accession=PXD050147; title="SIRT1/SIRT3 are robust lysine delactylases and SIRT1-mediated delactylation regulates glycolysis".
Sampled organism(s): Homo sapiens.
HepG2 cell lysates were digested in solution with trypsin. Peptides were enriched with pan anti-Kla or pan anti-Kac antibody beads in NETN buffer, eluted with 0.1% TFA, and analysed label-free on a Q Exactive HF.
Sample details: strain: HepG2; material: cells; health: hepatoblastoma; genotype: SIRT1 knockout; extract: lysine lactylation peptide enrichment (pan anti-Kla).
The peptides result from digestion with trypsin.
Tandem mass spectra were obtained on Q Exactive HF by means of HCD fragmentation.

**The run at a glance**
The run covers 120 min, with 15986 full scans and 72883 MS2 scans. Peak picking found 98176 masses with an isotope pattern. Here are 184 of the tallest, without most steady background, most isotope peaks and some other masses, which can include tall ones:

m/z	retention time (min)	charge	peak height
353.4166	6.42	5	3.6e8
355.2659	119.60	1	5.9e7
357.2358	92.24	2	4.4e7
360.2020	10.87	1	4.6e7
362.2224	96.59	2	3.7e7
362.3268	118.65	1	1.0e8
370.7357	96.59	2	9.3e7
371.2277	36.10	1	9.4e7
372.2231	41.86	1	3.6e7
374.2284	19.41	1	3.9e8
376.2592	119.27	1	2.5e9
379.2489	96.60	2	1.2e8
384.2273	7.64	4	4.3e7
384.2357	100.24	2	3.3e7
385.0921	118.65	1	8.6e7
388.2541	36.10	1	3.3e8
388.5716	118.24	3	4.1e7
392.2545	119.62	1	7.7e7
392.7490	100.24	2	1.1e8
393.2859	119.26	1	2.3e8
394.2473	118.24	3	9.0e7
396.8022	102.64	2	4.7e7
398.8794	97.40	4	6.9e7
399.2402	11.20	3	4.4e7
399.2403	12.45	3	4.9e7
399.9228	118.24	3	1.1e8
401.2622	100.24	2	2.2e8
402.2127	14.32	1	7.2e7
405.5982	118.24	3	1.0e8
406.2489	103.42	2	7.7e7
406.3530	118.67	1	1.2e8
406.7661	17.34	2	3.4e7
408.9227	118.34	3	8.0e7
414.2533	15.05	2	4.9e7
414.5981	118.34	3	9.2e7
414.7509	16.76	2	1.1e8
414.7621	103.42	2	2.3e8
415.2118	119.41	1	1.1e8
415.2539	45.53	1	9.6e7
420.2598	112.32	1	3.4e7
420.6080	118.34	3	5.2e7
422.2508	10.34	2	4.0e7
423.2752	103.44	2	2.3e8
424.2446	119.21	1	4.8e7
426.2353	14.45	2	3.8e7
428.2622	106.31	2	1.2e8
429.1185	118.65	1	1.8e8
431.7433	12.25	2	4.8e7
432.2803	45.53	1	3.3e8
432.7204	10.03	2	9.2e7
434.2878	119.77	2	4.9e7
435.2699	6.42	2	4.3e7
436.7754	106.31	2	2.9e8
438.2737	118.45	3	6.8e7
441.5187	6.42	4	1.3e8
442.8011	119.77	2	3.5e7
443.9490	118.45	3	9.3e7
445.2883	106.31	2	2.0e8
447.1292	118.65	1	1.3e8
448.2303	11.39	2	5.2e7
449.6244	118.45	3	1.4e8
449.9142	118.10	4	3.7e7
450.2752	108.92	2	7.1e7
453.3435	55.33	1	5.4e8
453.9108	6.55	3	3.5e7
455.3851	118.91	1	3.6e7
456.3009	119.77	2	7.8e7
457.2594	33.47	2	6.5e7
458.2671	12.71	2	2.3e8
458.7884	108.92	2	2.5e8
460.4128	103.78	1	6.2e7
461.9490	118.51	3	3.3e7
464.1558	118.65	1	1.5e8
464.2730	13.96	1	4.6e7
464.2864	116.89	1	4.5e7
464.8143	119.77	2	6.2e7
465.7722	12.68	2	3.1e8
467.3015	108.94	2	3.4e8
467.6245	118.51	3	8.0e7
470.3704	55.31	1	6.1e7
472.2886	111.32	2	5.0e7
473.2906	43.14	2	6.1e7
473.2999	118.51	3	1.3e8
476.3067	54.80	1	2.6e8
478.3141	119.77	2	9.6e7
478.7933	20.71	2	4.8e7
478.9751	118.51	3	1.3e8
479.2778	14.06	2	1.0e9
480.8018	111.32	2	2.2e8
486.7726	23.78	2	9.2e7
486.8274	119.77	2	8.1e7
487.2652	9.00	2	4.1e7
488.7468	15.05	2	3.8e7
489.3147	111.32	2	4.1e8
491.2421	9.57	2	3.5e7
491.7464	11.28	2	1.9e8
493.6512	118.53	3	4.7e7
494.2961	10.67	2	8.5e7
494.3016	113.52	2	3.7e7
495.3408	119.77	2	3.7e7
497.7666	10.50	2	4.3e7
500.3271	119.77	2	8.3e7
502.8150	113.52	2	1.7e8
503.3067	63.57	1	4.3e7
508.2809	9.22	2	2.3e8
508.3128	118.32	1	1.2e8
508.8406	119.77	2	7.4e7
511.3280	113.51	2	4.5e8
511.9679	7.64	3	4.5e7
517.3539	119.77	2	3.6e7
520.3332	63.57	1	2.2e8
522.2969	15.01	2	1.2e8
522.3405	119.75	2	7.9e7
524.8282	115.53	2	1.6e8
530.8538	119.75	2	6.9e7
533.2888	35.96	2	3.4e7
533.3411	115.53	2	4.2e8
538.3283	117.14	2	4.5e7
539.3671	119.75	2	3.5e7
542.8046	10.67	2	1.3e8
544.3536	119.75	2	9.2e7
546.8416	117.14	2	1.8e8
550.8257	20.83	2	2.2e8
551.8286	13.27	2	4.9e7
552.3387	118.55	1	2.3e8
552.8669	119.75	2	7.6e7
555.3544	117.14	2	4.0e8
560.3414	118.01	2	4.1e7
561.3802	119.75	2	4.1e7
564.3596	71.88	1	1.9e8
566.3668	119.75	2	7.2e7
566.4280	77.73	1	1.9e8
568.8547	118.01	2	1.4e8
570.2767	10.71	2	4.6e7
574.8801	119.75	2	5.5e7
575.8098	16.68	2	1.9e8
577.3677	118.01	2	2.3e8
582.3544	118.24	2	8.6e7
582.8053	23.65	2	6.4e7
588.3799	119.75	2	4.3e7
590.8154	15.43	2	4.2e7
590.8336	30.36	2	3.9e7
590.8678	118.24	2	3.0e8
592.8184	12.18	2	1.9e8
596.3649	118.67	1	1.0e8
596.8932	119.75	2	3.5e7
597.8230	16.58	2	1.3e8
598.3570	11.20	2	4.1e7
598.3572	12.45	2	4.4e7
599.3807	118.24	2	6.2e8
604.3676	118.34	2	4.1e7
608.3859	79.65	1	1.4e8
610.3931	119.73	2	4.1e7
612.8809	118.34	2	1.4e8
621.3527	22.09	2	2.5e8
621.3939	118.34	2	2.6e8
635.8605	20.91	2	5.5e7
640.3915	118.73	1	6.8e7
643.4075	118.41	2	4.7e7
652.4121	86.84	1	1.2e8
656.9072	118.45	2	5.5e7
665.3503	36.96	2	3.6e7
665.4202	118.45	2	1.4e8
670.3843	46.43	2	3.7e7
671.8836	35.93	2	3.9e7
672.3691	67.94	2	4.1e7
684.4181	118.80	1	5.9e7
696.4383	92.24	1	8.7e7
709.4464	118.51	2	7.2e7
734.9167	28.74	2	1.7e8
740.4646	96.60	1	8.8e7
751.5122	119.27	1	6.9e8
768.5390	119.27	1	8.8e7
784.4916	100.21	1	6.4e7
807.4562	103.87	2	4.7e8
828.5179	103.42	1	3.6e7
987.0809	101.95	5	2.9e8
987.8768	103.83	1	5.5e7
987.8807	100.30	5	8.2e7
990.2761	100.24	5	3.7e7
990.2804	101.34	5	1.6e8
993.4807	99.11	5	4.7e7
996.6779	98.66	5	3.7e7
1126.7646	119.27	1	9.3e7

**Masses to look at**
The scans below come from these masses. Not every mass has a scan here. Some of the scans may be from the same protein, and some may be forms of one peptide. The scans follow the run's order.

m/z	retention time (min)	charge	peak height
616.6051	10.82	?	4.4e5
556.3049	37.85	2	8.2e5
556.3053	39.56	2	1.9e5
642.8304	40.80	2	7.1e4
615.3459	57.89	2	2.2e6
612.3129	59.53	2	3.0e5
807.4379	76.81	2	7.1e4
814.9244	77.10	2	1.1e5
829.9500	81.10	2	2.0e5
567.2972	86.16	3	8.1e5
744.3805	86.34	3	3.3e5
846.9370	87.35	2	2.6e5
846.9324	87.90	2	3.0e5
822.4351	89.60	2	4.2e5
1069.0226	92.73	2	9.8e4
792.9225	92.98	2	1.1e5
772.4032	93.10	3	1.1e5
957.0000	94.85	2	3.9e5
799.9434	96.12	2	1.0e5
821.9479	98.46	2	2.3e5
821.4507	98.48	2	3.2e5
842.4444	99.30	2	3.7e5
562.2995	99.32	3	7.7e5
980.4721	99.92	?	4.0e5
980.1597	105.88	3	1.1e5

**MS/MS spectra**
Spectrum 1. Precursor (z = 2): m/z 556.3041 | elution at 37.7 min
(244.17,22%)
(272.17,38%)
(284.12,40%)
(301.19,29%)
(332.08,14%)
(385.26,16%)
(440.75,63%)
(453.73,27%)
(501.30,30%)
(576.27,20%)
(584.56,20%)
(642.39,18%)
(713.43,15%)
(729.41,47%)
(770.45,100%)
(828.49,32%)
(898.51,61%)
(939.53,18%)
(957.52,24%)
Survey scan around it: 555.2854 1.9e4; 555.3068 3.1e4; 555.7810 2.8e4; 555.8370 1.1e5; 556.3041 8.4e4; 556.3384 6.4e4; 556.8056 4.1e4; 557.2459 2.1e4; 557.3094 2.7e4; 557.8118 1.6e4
Proposed peptides:
1. GPEVDIK(lac)GPK - 0.45
2. GPEVDLK(lac)GPK - 0.45
The I/L forms fit the peaks equally well.
Source protein: Neuroblast differentiation-associated protein AHNAK (AHNAK, Q09666)
Fragment matches (first sequence):
244.17  y2
284.12  b3
301.19  y3
501.30  y4
729.41  y6
828.49  y7
939.53  y8-H2O
957.52  y8

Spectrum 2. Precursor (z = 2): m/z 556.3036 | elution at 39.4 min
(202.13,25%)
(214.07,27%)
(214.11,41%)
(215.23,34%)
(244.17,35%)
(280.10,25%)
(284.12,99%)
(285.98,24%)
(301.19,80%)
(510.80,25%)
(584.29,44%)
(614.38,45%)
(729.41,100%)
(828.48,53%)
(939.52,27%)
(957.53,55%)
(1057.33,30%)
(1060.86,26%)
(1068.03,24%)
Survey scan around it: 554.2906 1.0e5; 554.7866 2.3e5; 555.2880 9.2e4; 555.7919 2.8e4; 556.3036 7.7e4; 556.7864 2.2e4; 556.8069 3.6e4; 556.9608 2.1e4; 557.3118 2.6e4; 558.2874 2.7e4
Proposed peptides:
1. GPEVDIK(lac)GPK - 0.45
2. GPEVDLK(lac)GPK - 0.45
The I/L forms fit the peaks equally well.
Source protein: Neuroblast differentiation-associated protein AHNAK (AHNAK, Q09666)
Fragment matches (first sequence):
244.17  y2
284.12  b3
301.19  y3
614.38  y5
729.41  y6
828.48  y7
939.52  y8-H2O
957.53  y8

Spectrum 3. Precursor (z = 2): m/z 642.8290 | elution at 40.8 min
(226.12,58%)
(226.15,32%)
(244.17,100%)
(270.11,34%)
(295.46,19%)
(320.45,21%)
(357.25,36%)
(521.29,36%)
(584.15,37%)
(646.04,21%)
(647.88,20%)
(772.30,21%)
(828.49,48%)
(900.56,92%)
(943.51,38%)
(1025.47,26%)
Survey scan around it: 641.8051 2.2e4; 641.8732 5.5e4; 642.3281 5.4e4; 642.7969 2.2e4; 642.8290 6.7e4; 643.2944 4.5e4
Proposed peptides:
1. GEGPDGDVK(lac)LPK picked at isotope +1 - 0.40
2. other - 0.60
Source protein: Neuroblast differentiation-associated protein AHNAK (AHNAK, Q09666), if the peptide is right
Fragment matches:
226.15  y2-H2O
244.17  y2
270.11  int GPD
357.25  y3
828.49  y7
943.51  y8

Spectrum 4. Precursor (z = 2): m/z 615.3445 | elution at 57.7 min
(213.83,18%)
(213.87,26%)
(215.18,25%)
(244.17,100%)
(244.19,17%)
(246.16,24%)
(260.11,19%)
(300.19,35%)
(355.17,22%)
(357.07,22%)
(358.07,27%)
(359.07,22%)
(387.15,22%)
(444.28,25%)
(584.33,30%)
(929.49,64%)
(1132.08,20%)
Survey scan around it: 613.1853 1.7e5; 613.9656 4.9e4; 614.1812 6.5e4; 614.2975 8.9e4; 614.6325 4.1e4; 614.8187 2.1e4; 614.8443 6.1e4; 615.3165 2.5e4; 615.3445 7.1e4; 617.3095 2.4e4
Proposed peptides:
1. VK(lac)GDVDVSLPK picked at isotope +1 - 0.40
2. other - 0.60
Source protein: Neuroblast differentiation-associated protein AHNAK (AHNAK, Q09666), if the peptide is right
Fragment matches:
244.17  y2
300.19  b2
387.15  int GDVD
444.28  y4
929.49  y9

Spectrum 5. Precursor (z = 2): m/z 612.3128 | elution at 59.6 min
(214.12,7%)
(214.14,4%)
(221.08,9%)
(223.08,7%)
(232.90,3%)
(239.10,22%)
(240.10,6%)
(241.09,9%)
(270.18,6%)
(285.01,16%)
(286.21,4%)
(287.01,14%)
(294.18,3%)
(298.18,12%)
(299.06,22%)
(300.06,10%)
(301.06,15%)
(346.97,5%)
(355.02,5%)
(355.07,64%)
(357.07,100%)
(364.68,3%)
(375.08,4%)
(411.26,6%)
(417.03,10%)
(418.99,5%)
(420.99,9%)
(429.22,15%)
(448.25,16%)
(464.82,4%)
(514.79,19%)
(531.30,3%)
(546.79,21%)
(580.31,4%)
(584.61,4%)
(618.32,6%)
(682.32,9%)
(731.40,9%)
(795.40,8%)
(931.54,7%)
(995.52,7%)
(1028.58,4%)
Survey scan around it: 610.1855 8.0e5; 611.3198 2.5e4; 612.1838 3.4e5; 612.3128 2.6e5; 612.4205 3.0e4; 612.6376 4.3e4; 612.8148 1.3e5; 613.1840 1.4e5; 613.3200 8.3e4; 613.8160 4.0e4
Proposed peptides:
1. MPK(lac)ISM(ox)PGFK - 0.90
Source protein: Neuroblast differentiation-associated protein AHNAK (AHNAK, Q09666)
Fragment matches:
294.18  y2
429.22  b3
448.25  y4
514.79  y9-CH4SO(2+)
531.30  y5-CH4SO
546.79  y9(2+)
580.31  precursor-CH4SO(2+)
618.32  y6-CH4SO
682.32  y6
731.40  y7-CH4SO
795.40  y7
995.52  y8
1028.58  y9-CH4SO

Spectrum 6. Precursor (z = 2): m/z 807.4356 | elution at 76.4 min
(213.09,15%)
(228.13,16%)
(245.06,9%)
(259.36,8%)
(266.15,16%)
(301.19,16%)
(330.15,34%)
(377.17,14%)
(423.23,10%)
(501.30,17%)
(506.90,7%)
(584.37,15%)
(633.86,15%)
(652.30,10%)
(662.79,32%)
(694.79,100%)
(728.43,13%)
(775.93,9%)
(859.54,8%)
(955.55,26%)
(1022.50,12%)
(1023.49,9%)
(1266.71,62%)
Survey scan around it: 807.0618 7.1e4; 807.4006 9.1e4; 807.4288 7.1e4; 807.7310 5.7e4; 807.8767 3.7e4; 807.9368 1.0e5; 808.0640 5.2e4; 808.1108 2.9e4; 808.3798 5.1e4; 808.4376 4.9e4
Proposed peptides:
1. ISM(ox)PDVNLNLK(lac)GPK - 0.40
2. other - 0.60
Source protein: Neuroblast differentiation-associated protein AHNAK (AHNAK, Q09666), if the peptide is right
Fragment matches:
301.19  y3
330.15  b3-H2O
501.30  y4
633.86  y11(2+)
728.43  y6
955.55  y8
1266.71  y11

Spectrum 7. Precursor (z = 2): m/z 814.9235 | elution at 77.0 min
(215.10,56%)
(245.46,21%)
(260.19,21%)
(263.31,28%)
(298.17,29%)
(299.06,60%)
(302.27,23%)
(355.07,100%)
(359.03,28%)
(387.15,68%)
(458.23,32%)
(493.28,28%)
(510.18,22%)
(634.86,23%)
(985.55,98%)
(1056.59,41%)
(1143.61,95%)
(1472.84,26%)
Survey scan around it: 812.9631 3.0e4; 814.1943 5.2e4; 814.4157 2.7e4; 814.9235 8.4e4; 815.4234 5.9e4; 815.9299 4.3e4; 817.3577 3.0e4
Proposed peptides:
1. GDVDVSAPK(lac)LEGELK - 0.35
2. other - 0.65
Source protein: Neuroblast differentiation-associated protein AHNAK (AHNAK, Q09666), if the peptide is right
Fragment matches:
215.10  int DV
260.19  y2
298.17  int PK(lac)
387.15  b4
493.28  y8(2+)
985.55  y8
1056.59  y9
1143.61  y10

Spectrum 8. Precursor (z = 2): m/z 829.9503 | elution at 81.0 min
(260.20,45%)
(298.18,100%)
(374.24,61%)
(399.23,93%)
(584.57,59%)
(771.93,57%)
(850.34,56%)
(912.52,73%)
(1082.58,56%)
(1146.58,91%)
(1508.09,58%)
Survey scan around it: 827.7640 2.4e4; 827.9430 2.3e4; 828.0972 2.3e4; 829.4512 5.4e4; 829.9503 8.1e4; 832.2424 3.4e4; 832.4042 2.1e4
Proposed peptides:
1. TPK(lac)ISM(ox)PDVNLNLK picked at isotope +1 - 0.40
2. other - 0.60
Source protein: Neuroblast differentiation-associated protein AHNAK (AHNAK, Q09666), if the peptide is right
Fragment matches:
260.20  y2
298.18  int PK(lac)
374.24  y3
399.23  b3
912.52  y8
1082.58  y10-CH4SO
1146.58  y10

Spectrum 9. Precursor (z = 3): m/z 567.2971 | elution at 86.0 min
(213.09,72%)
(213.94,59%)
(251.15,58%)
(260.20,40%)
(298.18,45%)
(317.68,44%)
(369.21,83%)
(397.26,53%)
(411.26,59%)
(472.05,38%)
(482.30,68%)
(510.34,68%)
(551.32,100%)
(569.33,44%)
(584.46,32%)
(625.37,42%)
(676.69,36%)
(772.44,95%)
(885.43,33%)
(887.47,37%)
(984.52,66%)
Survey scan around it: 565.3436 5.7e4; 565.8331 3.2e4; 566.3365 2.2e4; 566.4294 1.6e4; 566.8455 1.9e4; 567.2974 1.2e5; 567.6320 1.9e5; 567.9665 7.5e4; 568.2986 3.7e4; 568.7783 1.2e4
Proposed peptides:
1. APK(lac)ISM(ox)PDFDLHLK - 0.40
2. other - 0.60
Source protein: Neuroblast differentiation-associated protein AHNAK (AHNAK, Q09666), if the peptide is right
Fragment matches:
213.09  int PD
251.15  int LH
260.20  y2
298.18  int PK(lac)
369.21  b3
397.26  y3
411.26  int PK(lac)I
482.30  b4
510.34  y4
551.32  b5-H2O
569.33  b5
625.37  y5
772.44  y6
887.47  y7
984.52  y8

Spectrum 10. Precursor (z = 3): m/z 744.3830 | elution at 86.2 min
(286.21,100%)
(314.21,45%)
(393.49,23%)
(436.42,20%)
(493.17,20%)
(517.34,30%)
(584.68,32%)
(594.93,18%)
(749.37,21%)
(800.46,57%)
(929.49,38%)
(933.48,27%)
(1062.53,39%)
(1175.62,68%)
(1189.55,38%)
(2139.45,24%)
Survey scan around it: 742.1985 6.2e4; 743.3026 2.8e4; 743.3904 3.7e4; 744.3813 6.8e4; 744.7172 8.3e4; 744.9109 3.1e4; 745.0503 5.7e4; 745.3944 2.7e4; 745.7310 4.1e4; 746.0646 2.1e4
Proposed peptides:
1. GPHVDVSGPDIDIEGPEGK(lac)LK - 0.40
2. other - 0.60
Source protein: Neuroblast differentiation-associated protein AHNAK (AHNAK, Q09666), if the peptide is right
Fragment matches:
517.34  y4
749.37  b8
800.46  y7
929.49  y8
1189.55  b12

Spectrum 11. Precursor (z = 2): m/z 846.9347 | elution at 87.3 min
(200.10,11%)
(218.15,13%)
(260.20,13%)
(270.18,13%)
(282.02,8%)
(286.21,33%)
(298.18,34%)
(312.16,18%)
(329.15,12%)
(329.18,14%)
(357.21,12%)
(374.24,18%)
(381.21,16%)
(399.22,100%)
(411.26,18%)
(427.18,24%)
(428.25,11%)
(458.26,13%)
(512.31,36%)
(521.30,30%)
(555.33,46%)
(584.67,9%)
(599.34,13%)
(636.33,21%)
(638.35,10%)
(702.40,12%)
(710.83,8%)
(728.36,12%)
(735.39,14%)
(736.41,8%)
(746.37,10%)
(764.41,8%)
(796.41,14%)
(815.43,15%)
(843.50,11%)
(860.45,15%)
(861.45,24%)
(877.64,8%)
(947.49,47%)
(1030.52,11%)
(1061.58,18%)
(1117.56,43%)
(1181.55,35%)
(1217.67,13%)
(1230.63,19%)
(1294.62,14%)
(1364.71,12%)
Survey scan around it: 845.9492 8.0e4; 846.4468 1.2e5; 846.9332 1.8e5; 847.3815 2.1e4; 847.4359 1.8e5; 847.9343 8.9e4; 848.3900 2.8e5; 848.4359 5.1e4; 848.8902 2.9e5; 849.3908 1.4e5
Proposed peptides:
1. TPK(lac)ISM(ox)PDVDFNLK - 0.75
2. other - 0.25
Source protein: Neuroblast differentiation-associated protein AHNAK (AHNAK, Q09666), if the peptide is right
Fragment matches:
260.20  y2
270.18  int PK(lac)-CO
298.18  int PK(lac)
312.16  int PDV
357.21  y3-NH3
374.24  y3
381.21  b3-H2O
399.22  b3
411.26  int PK(lac)I
427.18  int PDVD
512.31  b4
521.30  y4
599.34  b5
636.33  y5
728.36  b6-H2O
735.39  y6
746.37  b6
796.41  y13(2+)
947.49  y8
1030.52  y9-CH4SO
1181.55  y10
1230.63  y11-CH4SO
1294.62  y11

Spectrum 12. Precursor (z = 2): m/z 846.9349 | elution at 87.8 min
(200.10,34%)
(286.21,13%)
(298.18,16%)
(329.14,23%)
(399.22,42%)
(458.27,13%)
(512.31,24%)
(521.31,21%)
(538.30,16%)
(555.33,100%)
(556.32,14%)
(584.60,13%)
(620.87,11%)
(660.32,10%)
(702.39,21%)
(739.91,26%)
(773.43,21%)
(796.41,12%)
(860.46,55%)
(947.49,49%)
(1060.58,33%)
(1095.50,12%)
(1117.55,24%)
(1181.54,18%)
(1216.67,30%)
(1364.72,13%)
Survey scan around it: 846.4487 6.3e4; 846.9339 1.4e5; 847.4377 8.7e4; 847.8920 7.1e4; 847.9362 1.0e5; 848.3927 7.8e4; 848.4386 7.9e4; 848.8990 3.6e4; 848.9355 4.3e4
Proposed peptides:
1. TPK(lac)ISM(ox)PDVDFNLK - 0.40
2. other - 0.60
Source protein: Neuroblast differentiation-associated protein AHNAK (AHNAK, Q09666), if the peptide is right
Fragment matches:
399.22  b3
512.31  b4
521.31  y4
660.32  b11(2+)
796.41  y13(2+)
947.49  y8
1117.55  y10-CH4SO
1181.54  y10

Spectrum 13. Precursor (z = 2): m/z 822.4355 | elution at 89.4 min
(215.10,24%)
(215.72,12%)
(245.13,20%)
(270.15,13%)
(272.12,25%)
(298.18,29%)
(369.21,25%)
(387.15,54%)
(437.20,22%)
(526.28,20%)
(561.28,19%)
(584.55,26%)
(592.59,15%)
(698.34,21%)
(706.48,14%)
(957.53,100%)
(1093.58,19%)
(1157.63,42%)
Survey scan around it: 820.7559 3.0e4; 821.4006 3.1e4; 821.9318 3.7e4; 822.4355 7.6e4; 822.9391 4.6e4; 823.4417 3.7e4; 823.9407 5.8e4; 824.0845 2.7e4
Proposed peptides:
1. GDVDVSLPK(lac)VEGDLK picked at isotope +1 - 0.40
2. other - 0.60
Source protein: Neuroblast differentiation-associated protein AHNAK (AHNAK, Q09666), if the peptide is right
Fragment matches:
215.10  int DV
272.12  b3
298.18  int PK(lac)
387.15  b4
526.28  int PK(lac)VE
561.28  y5
957.53  y8
1157.63  y10

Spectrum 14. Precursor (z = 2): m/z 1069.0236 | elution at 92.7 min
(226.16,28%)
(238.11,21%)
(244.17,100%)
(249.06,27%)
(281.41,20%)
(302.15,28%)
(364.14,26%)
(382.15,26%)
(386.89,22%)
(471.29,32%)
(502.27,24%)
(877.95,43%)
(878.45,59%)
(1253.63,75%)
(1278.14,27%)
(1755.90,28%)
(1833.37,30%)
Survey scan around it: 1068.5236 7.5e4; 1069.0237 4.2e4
Proposed peptides:
1. FSM(ox)PGFK(lac)GEGPEVDVNLPK picked at isotope +1 - 0.40
2. other - 0.60
Source protein: Neuroblast differentiation-associated protein AHNAK (AHNAK, Q09666), if the peptide is right
Fragment matches:
226.16  y2-H2O
244.17  y2
302.15  int PGF
364.14  b3-H2O
382.15  b3
471.29  y4
502.27  int PGFK(lac)
877.95  y16(2+)
878.45  y16(2+) M+1
1253.63  y12

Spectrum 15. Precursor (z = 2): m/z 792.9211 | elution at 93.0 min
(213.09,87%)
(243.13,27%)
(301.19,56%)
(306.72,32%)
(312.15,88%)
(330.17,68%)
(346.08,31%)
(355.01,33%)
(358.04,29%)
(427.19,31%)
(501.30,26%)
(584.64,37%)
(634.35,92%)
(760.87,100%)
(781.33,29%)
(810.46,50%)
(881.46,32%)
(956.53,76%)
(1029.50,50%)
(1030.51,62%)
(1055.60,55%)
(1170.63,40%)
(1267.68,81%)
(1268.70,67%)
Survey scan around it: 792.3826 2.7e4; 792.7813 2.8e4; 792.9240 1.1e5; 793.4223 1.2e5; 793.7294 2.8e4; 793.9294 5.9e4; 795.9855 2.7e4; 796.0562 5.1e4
Proposed peptides:
1. VSMPDVDLNLK(lac)GPK - 0.40
2. other - 0.60
Source protein: Neuroblast differentiation-associated protein AHNAK (AHNAK, Q09666), if the peptide is right
Fragment matches:
301.19  y3
312.15  int PDV
501.30  y4
634.35  y11(2+)
956.53  y8
1055.60  y9
1170.63  y10
1267.68  y11

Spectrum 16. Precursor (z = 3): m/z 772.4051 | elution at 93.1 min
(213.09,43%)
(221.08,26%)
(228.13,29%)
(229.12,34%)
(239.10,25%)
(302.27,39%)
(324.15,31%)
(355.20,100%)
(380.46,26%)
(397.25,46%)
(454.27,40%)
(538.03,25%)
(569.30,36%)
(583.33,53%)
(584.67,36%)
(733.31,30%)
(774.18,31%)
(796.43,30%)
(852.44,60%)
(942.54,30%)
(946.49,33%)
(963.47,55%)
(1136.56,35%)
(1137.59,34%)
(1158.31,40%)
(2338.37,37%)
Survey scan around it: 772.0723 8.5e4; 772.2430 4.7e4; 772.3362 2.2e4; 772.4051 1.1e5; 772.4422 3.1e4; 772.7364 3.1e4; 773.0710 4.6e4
Proposed peptides:
1. GPK(lac)VDINAPDVGVQGPDWHLK picked at isotope +1 - 0.40
2. other - 0.60
Source protein: Neuroblast differentiation-associated protein AHNAK (AHNAK, Q09666), if the peptide is right
Fragment matches:
213.09  int PD
228.13  int IN
229.12  int DI
355.20  b3
397.25  y3
454.27  b4
569.30  b5
583.33  y4
796.43  b7
852.44  y7
946.49  b9-H2O
963.47  y8-NH3
1136.56  y10

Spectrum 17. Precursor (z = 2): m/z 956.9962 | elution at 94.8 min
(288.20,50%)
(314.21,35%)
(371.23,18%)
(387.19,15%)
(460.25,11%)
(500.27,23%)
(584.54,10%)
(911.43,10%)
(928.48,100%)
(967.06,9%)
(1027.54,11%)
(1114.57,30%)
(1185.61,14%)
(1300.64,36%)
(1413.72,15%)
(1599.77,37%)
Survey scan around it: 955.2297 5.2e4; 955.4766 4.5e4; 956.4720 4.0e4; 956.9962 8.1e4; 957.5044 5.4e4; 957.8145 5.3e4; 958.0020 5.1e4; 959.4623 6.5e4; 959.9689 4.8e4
Proposed peptides:
1. LK(lac)GEIDASVPELEGDLR - 0.75
2. other - 0.25
Source protein: Neuroblast differentiation-associated protein AHNAK (AHNAK, Q09666), if the peptide is right
Fragment matches:
288.20  y2
314.21  b2
371.23  b3
387.19  int K(lac)GE
460.25  y4
500.27  b4
928.48  y8
1027.54  y9
1114.57  y10
1185.61  y11
1300.64  y12
1413.72  y13
1599.77  y15

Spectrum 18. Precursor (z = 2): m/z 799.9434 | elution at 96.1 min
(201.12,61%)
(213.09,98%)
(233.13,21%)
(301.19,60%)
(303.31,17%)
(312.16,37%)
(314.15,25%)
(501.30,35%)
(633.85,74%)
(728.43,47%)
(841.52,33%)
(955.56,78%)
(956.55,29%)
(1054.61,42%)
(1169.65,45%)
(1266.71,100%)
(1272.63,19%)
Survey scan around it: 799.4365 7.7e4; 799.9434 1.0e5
Proposed peptides:
1. ISMPDVNLNLK(lac)GPK picked at isotope +1 - 0.90
Source protein: Neuroblast differentiation-associated protein AHNAK (AHNAK, Q09666)
Fragment matches:
201.12  b2
213.09  int PD
301.19  y3
312.16  int PDV
314.15  b3-H2O
501.30  y4
633.85  y11(2+)
728.43  y6
841.52  y7
955.56  y8
1054.61  y9
1169.65  y10
1266.71  y11

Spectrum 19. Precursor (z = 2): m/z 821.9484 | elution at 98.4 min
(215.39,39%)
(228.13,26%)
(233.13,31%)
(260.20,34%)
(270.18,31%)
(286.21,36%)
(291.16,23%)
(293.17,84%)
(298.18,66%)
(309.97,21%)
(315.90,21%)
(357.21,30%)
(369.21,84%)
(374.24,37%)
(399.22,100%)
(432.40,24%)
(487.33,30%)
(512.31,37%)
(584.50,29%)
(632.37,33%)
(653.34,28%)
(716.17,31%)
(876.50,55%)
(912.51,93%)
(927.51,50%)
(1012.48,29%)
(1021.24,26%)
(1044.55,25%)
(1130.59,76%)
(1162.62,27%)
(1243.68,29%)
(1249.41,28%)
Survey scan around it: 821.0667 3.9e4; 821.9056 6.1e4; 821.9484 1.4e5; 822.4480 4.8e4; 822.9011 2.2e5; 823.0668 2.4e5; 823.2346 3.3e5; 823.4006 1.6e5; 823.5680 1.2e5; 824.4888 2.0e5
Proposed peptides:
1. TPK(lac)ISMPDVNLNLK picked at isotope +1 - 0.40
2. other - 0.60
Source protein: Neuroblast differentiation-associated protein AHNAK (AHNAK, Q09666), if the peptide is right
Fragment matches:
260.20  y2
357.21  y3-NH3
374.24  y3
399.22  b3
487.33  y4
512.31  b4
912.51  y8
1130.59  y10
1243.68  y11

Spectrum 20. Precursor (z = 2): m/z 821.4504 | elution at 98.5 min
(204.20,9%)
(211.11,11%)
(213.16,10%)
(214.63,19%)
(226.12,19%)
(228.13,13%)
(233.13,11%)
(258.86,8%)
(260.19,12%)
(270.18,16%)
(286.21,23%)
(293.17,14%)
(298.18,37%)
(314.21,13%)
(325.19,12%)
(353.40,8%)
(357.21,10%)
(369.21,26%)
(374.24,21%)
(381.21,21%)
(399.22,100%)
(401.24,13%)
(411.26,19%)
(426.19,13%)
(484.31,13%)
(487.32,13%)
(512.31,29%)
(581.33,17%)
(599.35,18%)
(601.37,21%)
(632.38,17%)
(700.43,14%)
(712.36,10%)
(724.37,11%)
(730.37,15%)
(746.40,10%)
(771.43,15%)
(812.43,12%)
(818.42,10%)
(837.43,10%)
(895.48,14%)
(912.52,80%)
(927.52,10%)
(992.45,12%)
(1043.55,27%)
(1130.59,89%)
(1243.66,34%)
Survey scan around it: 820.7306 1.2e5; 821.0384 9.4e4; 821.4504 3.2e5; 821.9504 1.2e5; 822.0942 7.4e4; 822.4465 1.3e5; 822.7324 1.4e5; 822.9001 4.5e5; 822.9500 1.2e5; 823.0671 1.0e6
Proposed peptides:
1. TPK(lac)ISMPDVNLNLK - 0.75
2. other - 0.25
Source protein: Neuroblast differentiation-associated protein AHNAK (AHNAK, Q09666), if the peptide is right
Fragment matches:
228.13  int NL
260.19  y2
270.18  int PK(lac)-CO
286.21  int K(lac)I-CO
298.18  int PK(lac)
314.21  int K(lac)I
357.21  y3-NH3
374.24  y3
381.21  b3-H2O
399.22  b3
401.24  int K(lac)IS
411.26  int PK(lac)I
426.19  int PDVN
484.31  a4
487.32  y4
512.31  b4
581.33  b5-H2O
599.35  b5
601.37  y5
700.43  y6
712.36  b6-H2O
730.37  b6
812.43  precursor-H2O(2+)
895.48  y8-NH3
912.52  y8
1043.55  y9
1130.59  y10
1243.66  y11

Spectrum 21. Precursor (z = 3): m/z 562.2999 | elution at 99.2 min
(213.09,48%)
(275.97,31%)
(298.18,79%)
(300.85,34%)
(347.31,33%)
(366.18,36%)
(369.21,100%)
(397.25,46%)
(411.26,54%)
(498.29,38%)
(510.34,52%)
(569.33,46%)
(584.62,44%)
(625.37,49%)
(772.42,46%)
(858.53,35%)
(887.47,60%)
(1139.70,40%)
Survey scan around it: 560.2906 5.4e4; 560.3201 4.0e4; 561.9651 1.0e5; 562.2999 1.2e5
Proposed peptides:
1. APK(lac)ISMPDFDLHLK picked at isotope +1 - 0.90
Source protein: Neuroblast differentiation-associated protein AHNAK (AHNAK, Q09666)
Fragment matches:
213.09  int PD
298.18  int PK(lac)
366.18  int DLH
369.21  b3
397.25  y3
411.26  int PK(lac)I
498.29  int PK(lac)IS
510.34  y4
569.33  b5
625.37  y5
772.42  y6
887.47  y7

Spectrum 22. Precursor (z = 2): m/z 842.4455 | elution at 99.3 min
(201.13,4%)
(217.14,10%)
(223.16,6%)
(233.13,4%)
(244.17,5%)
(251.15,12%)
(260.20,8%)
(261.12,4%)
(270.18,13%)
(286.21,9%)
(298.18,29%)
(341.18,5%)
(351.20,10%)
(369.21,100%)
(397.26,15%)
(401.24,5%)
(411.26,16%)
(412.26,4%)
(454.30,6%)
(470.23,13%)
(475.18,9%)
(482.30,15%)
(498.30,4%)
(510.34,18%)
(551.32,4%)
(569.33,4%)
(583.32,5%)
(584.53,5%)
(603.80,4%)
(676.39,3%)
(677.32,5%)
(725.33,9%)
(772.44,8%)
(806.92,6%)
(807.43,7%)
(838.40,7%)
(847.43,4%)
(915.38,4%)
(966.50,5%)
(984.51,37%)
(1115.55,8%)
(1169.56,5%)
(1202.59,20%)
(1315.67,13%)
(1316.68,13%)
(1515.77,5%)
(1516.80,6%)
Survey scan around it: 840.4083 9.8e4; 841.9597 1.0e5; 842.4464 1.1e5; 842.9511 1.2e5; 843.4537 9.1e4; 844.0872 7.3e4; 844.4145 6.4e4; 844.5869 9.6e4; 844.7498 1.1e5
Proposed peptides:
1. APK(lac)ISMPDFDLHLK - 0.75
2. other - 0.25
Source protein: Neuroblast differentiation-associated protein AHNAK (AHNAK, Q09666), if the peptide is right
Fragment matches:
201.13  int IS
223.16  int LH-CO
251.15  int LH
260.20  y2
270.18  int PK(lac)-CO
298.18  int PK(lac)
351.20  b3-H2O
369.21  b3
397.26  y3
401.24  int K(lac)IS
411.26  int PK(lac)I
454.30  a4
475.18  int PDFD
482.30  b4
510.34  y4
551.32  b5-H2O
569.33  b5
725.33  int PDFDLH
772.44  y6
806.92  y13(2+)
966.50  y8-H2O
984.51  y8
1115.55  y9
1202.59  y10
1315.67  y11
1316.68  y11 M+1

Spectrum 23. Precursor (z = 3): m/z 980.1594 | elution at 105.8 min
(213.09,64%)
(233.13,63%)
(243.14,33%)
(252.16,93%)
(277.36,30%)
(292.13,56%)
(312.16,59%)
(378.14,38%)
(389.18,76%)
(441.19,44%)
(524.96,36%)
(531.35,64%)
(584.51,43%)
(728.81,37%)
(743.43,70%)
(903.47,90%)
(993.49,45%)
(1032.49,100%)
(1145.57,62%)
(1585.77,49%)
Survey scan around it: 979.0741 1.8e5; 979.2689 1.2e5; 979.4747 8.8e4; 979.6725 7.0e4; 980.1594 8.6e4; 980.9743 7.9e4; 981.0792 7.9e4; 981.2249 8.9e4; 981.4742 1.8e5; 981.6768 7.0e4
Proposed peptides:
1. LEGDLTGPSVGVEVPDVELEC(cam)PDAK(lac)LK - 0.40
2. other - 0.60
Source protein: Neuroblast differentiation-associated protein AHNAK (AHNAK, Q09666), if the peptide is right
Fragment matches:
213.09  int PD
243.14  b2
312.16  int VPD
531.35  y4
743.43  y6
903.47  y7
1032.49  y8
1145.57  y9
1585.77  y13

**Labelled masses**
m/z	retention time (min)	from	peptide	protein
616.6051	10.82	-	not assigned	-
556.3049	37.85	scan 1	GPEVDIK(lac)GPK (I or L uncertain)	AHNAK
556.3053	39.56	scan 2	GPEVDIK(lac)GPK (I or L uncertain)	AHNAK
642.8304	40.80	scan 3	GEGPDGDVK(lac)LPK picked at isotope +1 (only a guess)	AHNAK, if the peptide is right
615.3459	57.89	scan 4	VK(lac)GDVDVSLPK picked at isotope +1 (only a guess)	AHNAK, if the peptide is right
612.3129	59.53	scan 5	MPK(lac)ISM(ox)PGFK	AHNAK
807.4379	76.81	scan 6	ISM(ox)PDVNLNLK(lac)GPK (only a guess)	AHNAK, if the peptide is right
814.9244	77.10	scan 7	GDVDVSAPK(lac)LEGELK (only a guess)	AHNAK, if the peptide is right
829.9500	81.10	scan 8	TPK(lac)ISM(ox)PDVNLNLK picked at isotope +1 (only a guess)	AHNAK, if the peptide is right
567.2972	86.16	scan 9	APK(lac)ISM(ox)PDFDLHLK (only a guess)	AHNAK, if the peptide is right
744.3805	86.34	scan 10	GPHVDVSGPDIDIEGPEGK(lac)LK (only a guess)	AHNAK, if the peptide is right
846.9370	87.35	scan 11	TPK(lac)ISM(ox)PDVDFNLK (uncertain)	AHNAK, if the peptide is right
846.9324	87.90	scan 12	TPK(lac)ISM(ox)PDVDFNLK (only a guess)	AHNAK, if the peptide is right
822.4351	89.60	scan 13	GDVDVSLPK(lac)VEGDLK picked at isotope +1 (only a guess)	AHNAK, if the peptide is right
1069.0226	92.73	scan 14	FSM(ox)PGFK(lac)GEGPEVDVNLPK picked at isotope +1 (only a guess)	AHNAK, if the peptide is right
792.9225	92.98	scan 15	VSMPDVDLNLK(lac)GPK (only a guess)	AHNAK, if the peptide is right
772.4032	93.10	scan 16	GPK(lac)VDINAPDVGVQGPDWHLK picked at isotope +1 (only a guess)	AHNAK, if the peptide is right
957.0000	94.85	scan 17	LK(lac)GEIDASVPELEGDLR (uncertain)	AHNAK, if the peptide is right
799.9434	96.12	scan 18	ISMPDVNLNLK(lac)GPK picked at isotope +1	AHNAK
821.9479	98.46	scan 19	TPK(lac)ISMPDVNLNLK picked at isotope +1 (only a guess)	AHNAK, if the peptide is right
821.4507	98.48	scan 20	TPK(lac)ISMPDVNLNLK (uncertain)	AHNAK, if the peptide is right
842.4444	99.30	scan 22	APK(lac)ISMPDFDLHLK (uncertain)	AHNAK, if the peptide is right
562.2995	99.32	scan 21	APK(lac)ISMPDFDLHLK picked at isotope +1	AHNAK
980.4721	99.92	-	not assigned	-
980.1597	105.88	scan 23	LEGDLTGPSVGVEVPDVELEC(cam)PDAK(lac)LK (only a guess)	AHNAK, if the peptide is right

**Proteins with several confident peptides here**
- Scans 1, 2, 5, 18 and 21: 4 peptides of Neuroblast differentiation-associated protein AHNAK (AHNAK, Q09666). These scans cover residues 2184-2197, 2576-2589, 2610-2619 and 2771-2780 of its 5890 residues. Scans 3, 4, 6, 7, 8, 9, 10, 11, 12, 13, 14, 15, 16, 17, 19, 20, 22 and 23 may belong here too.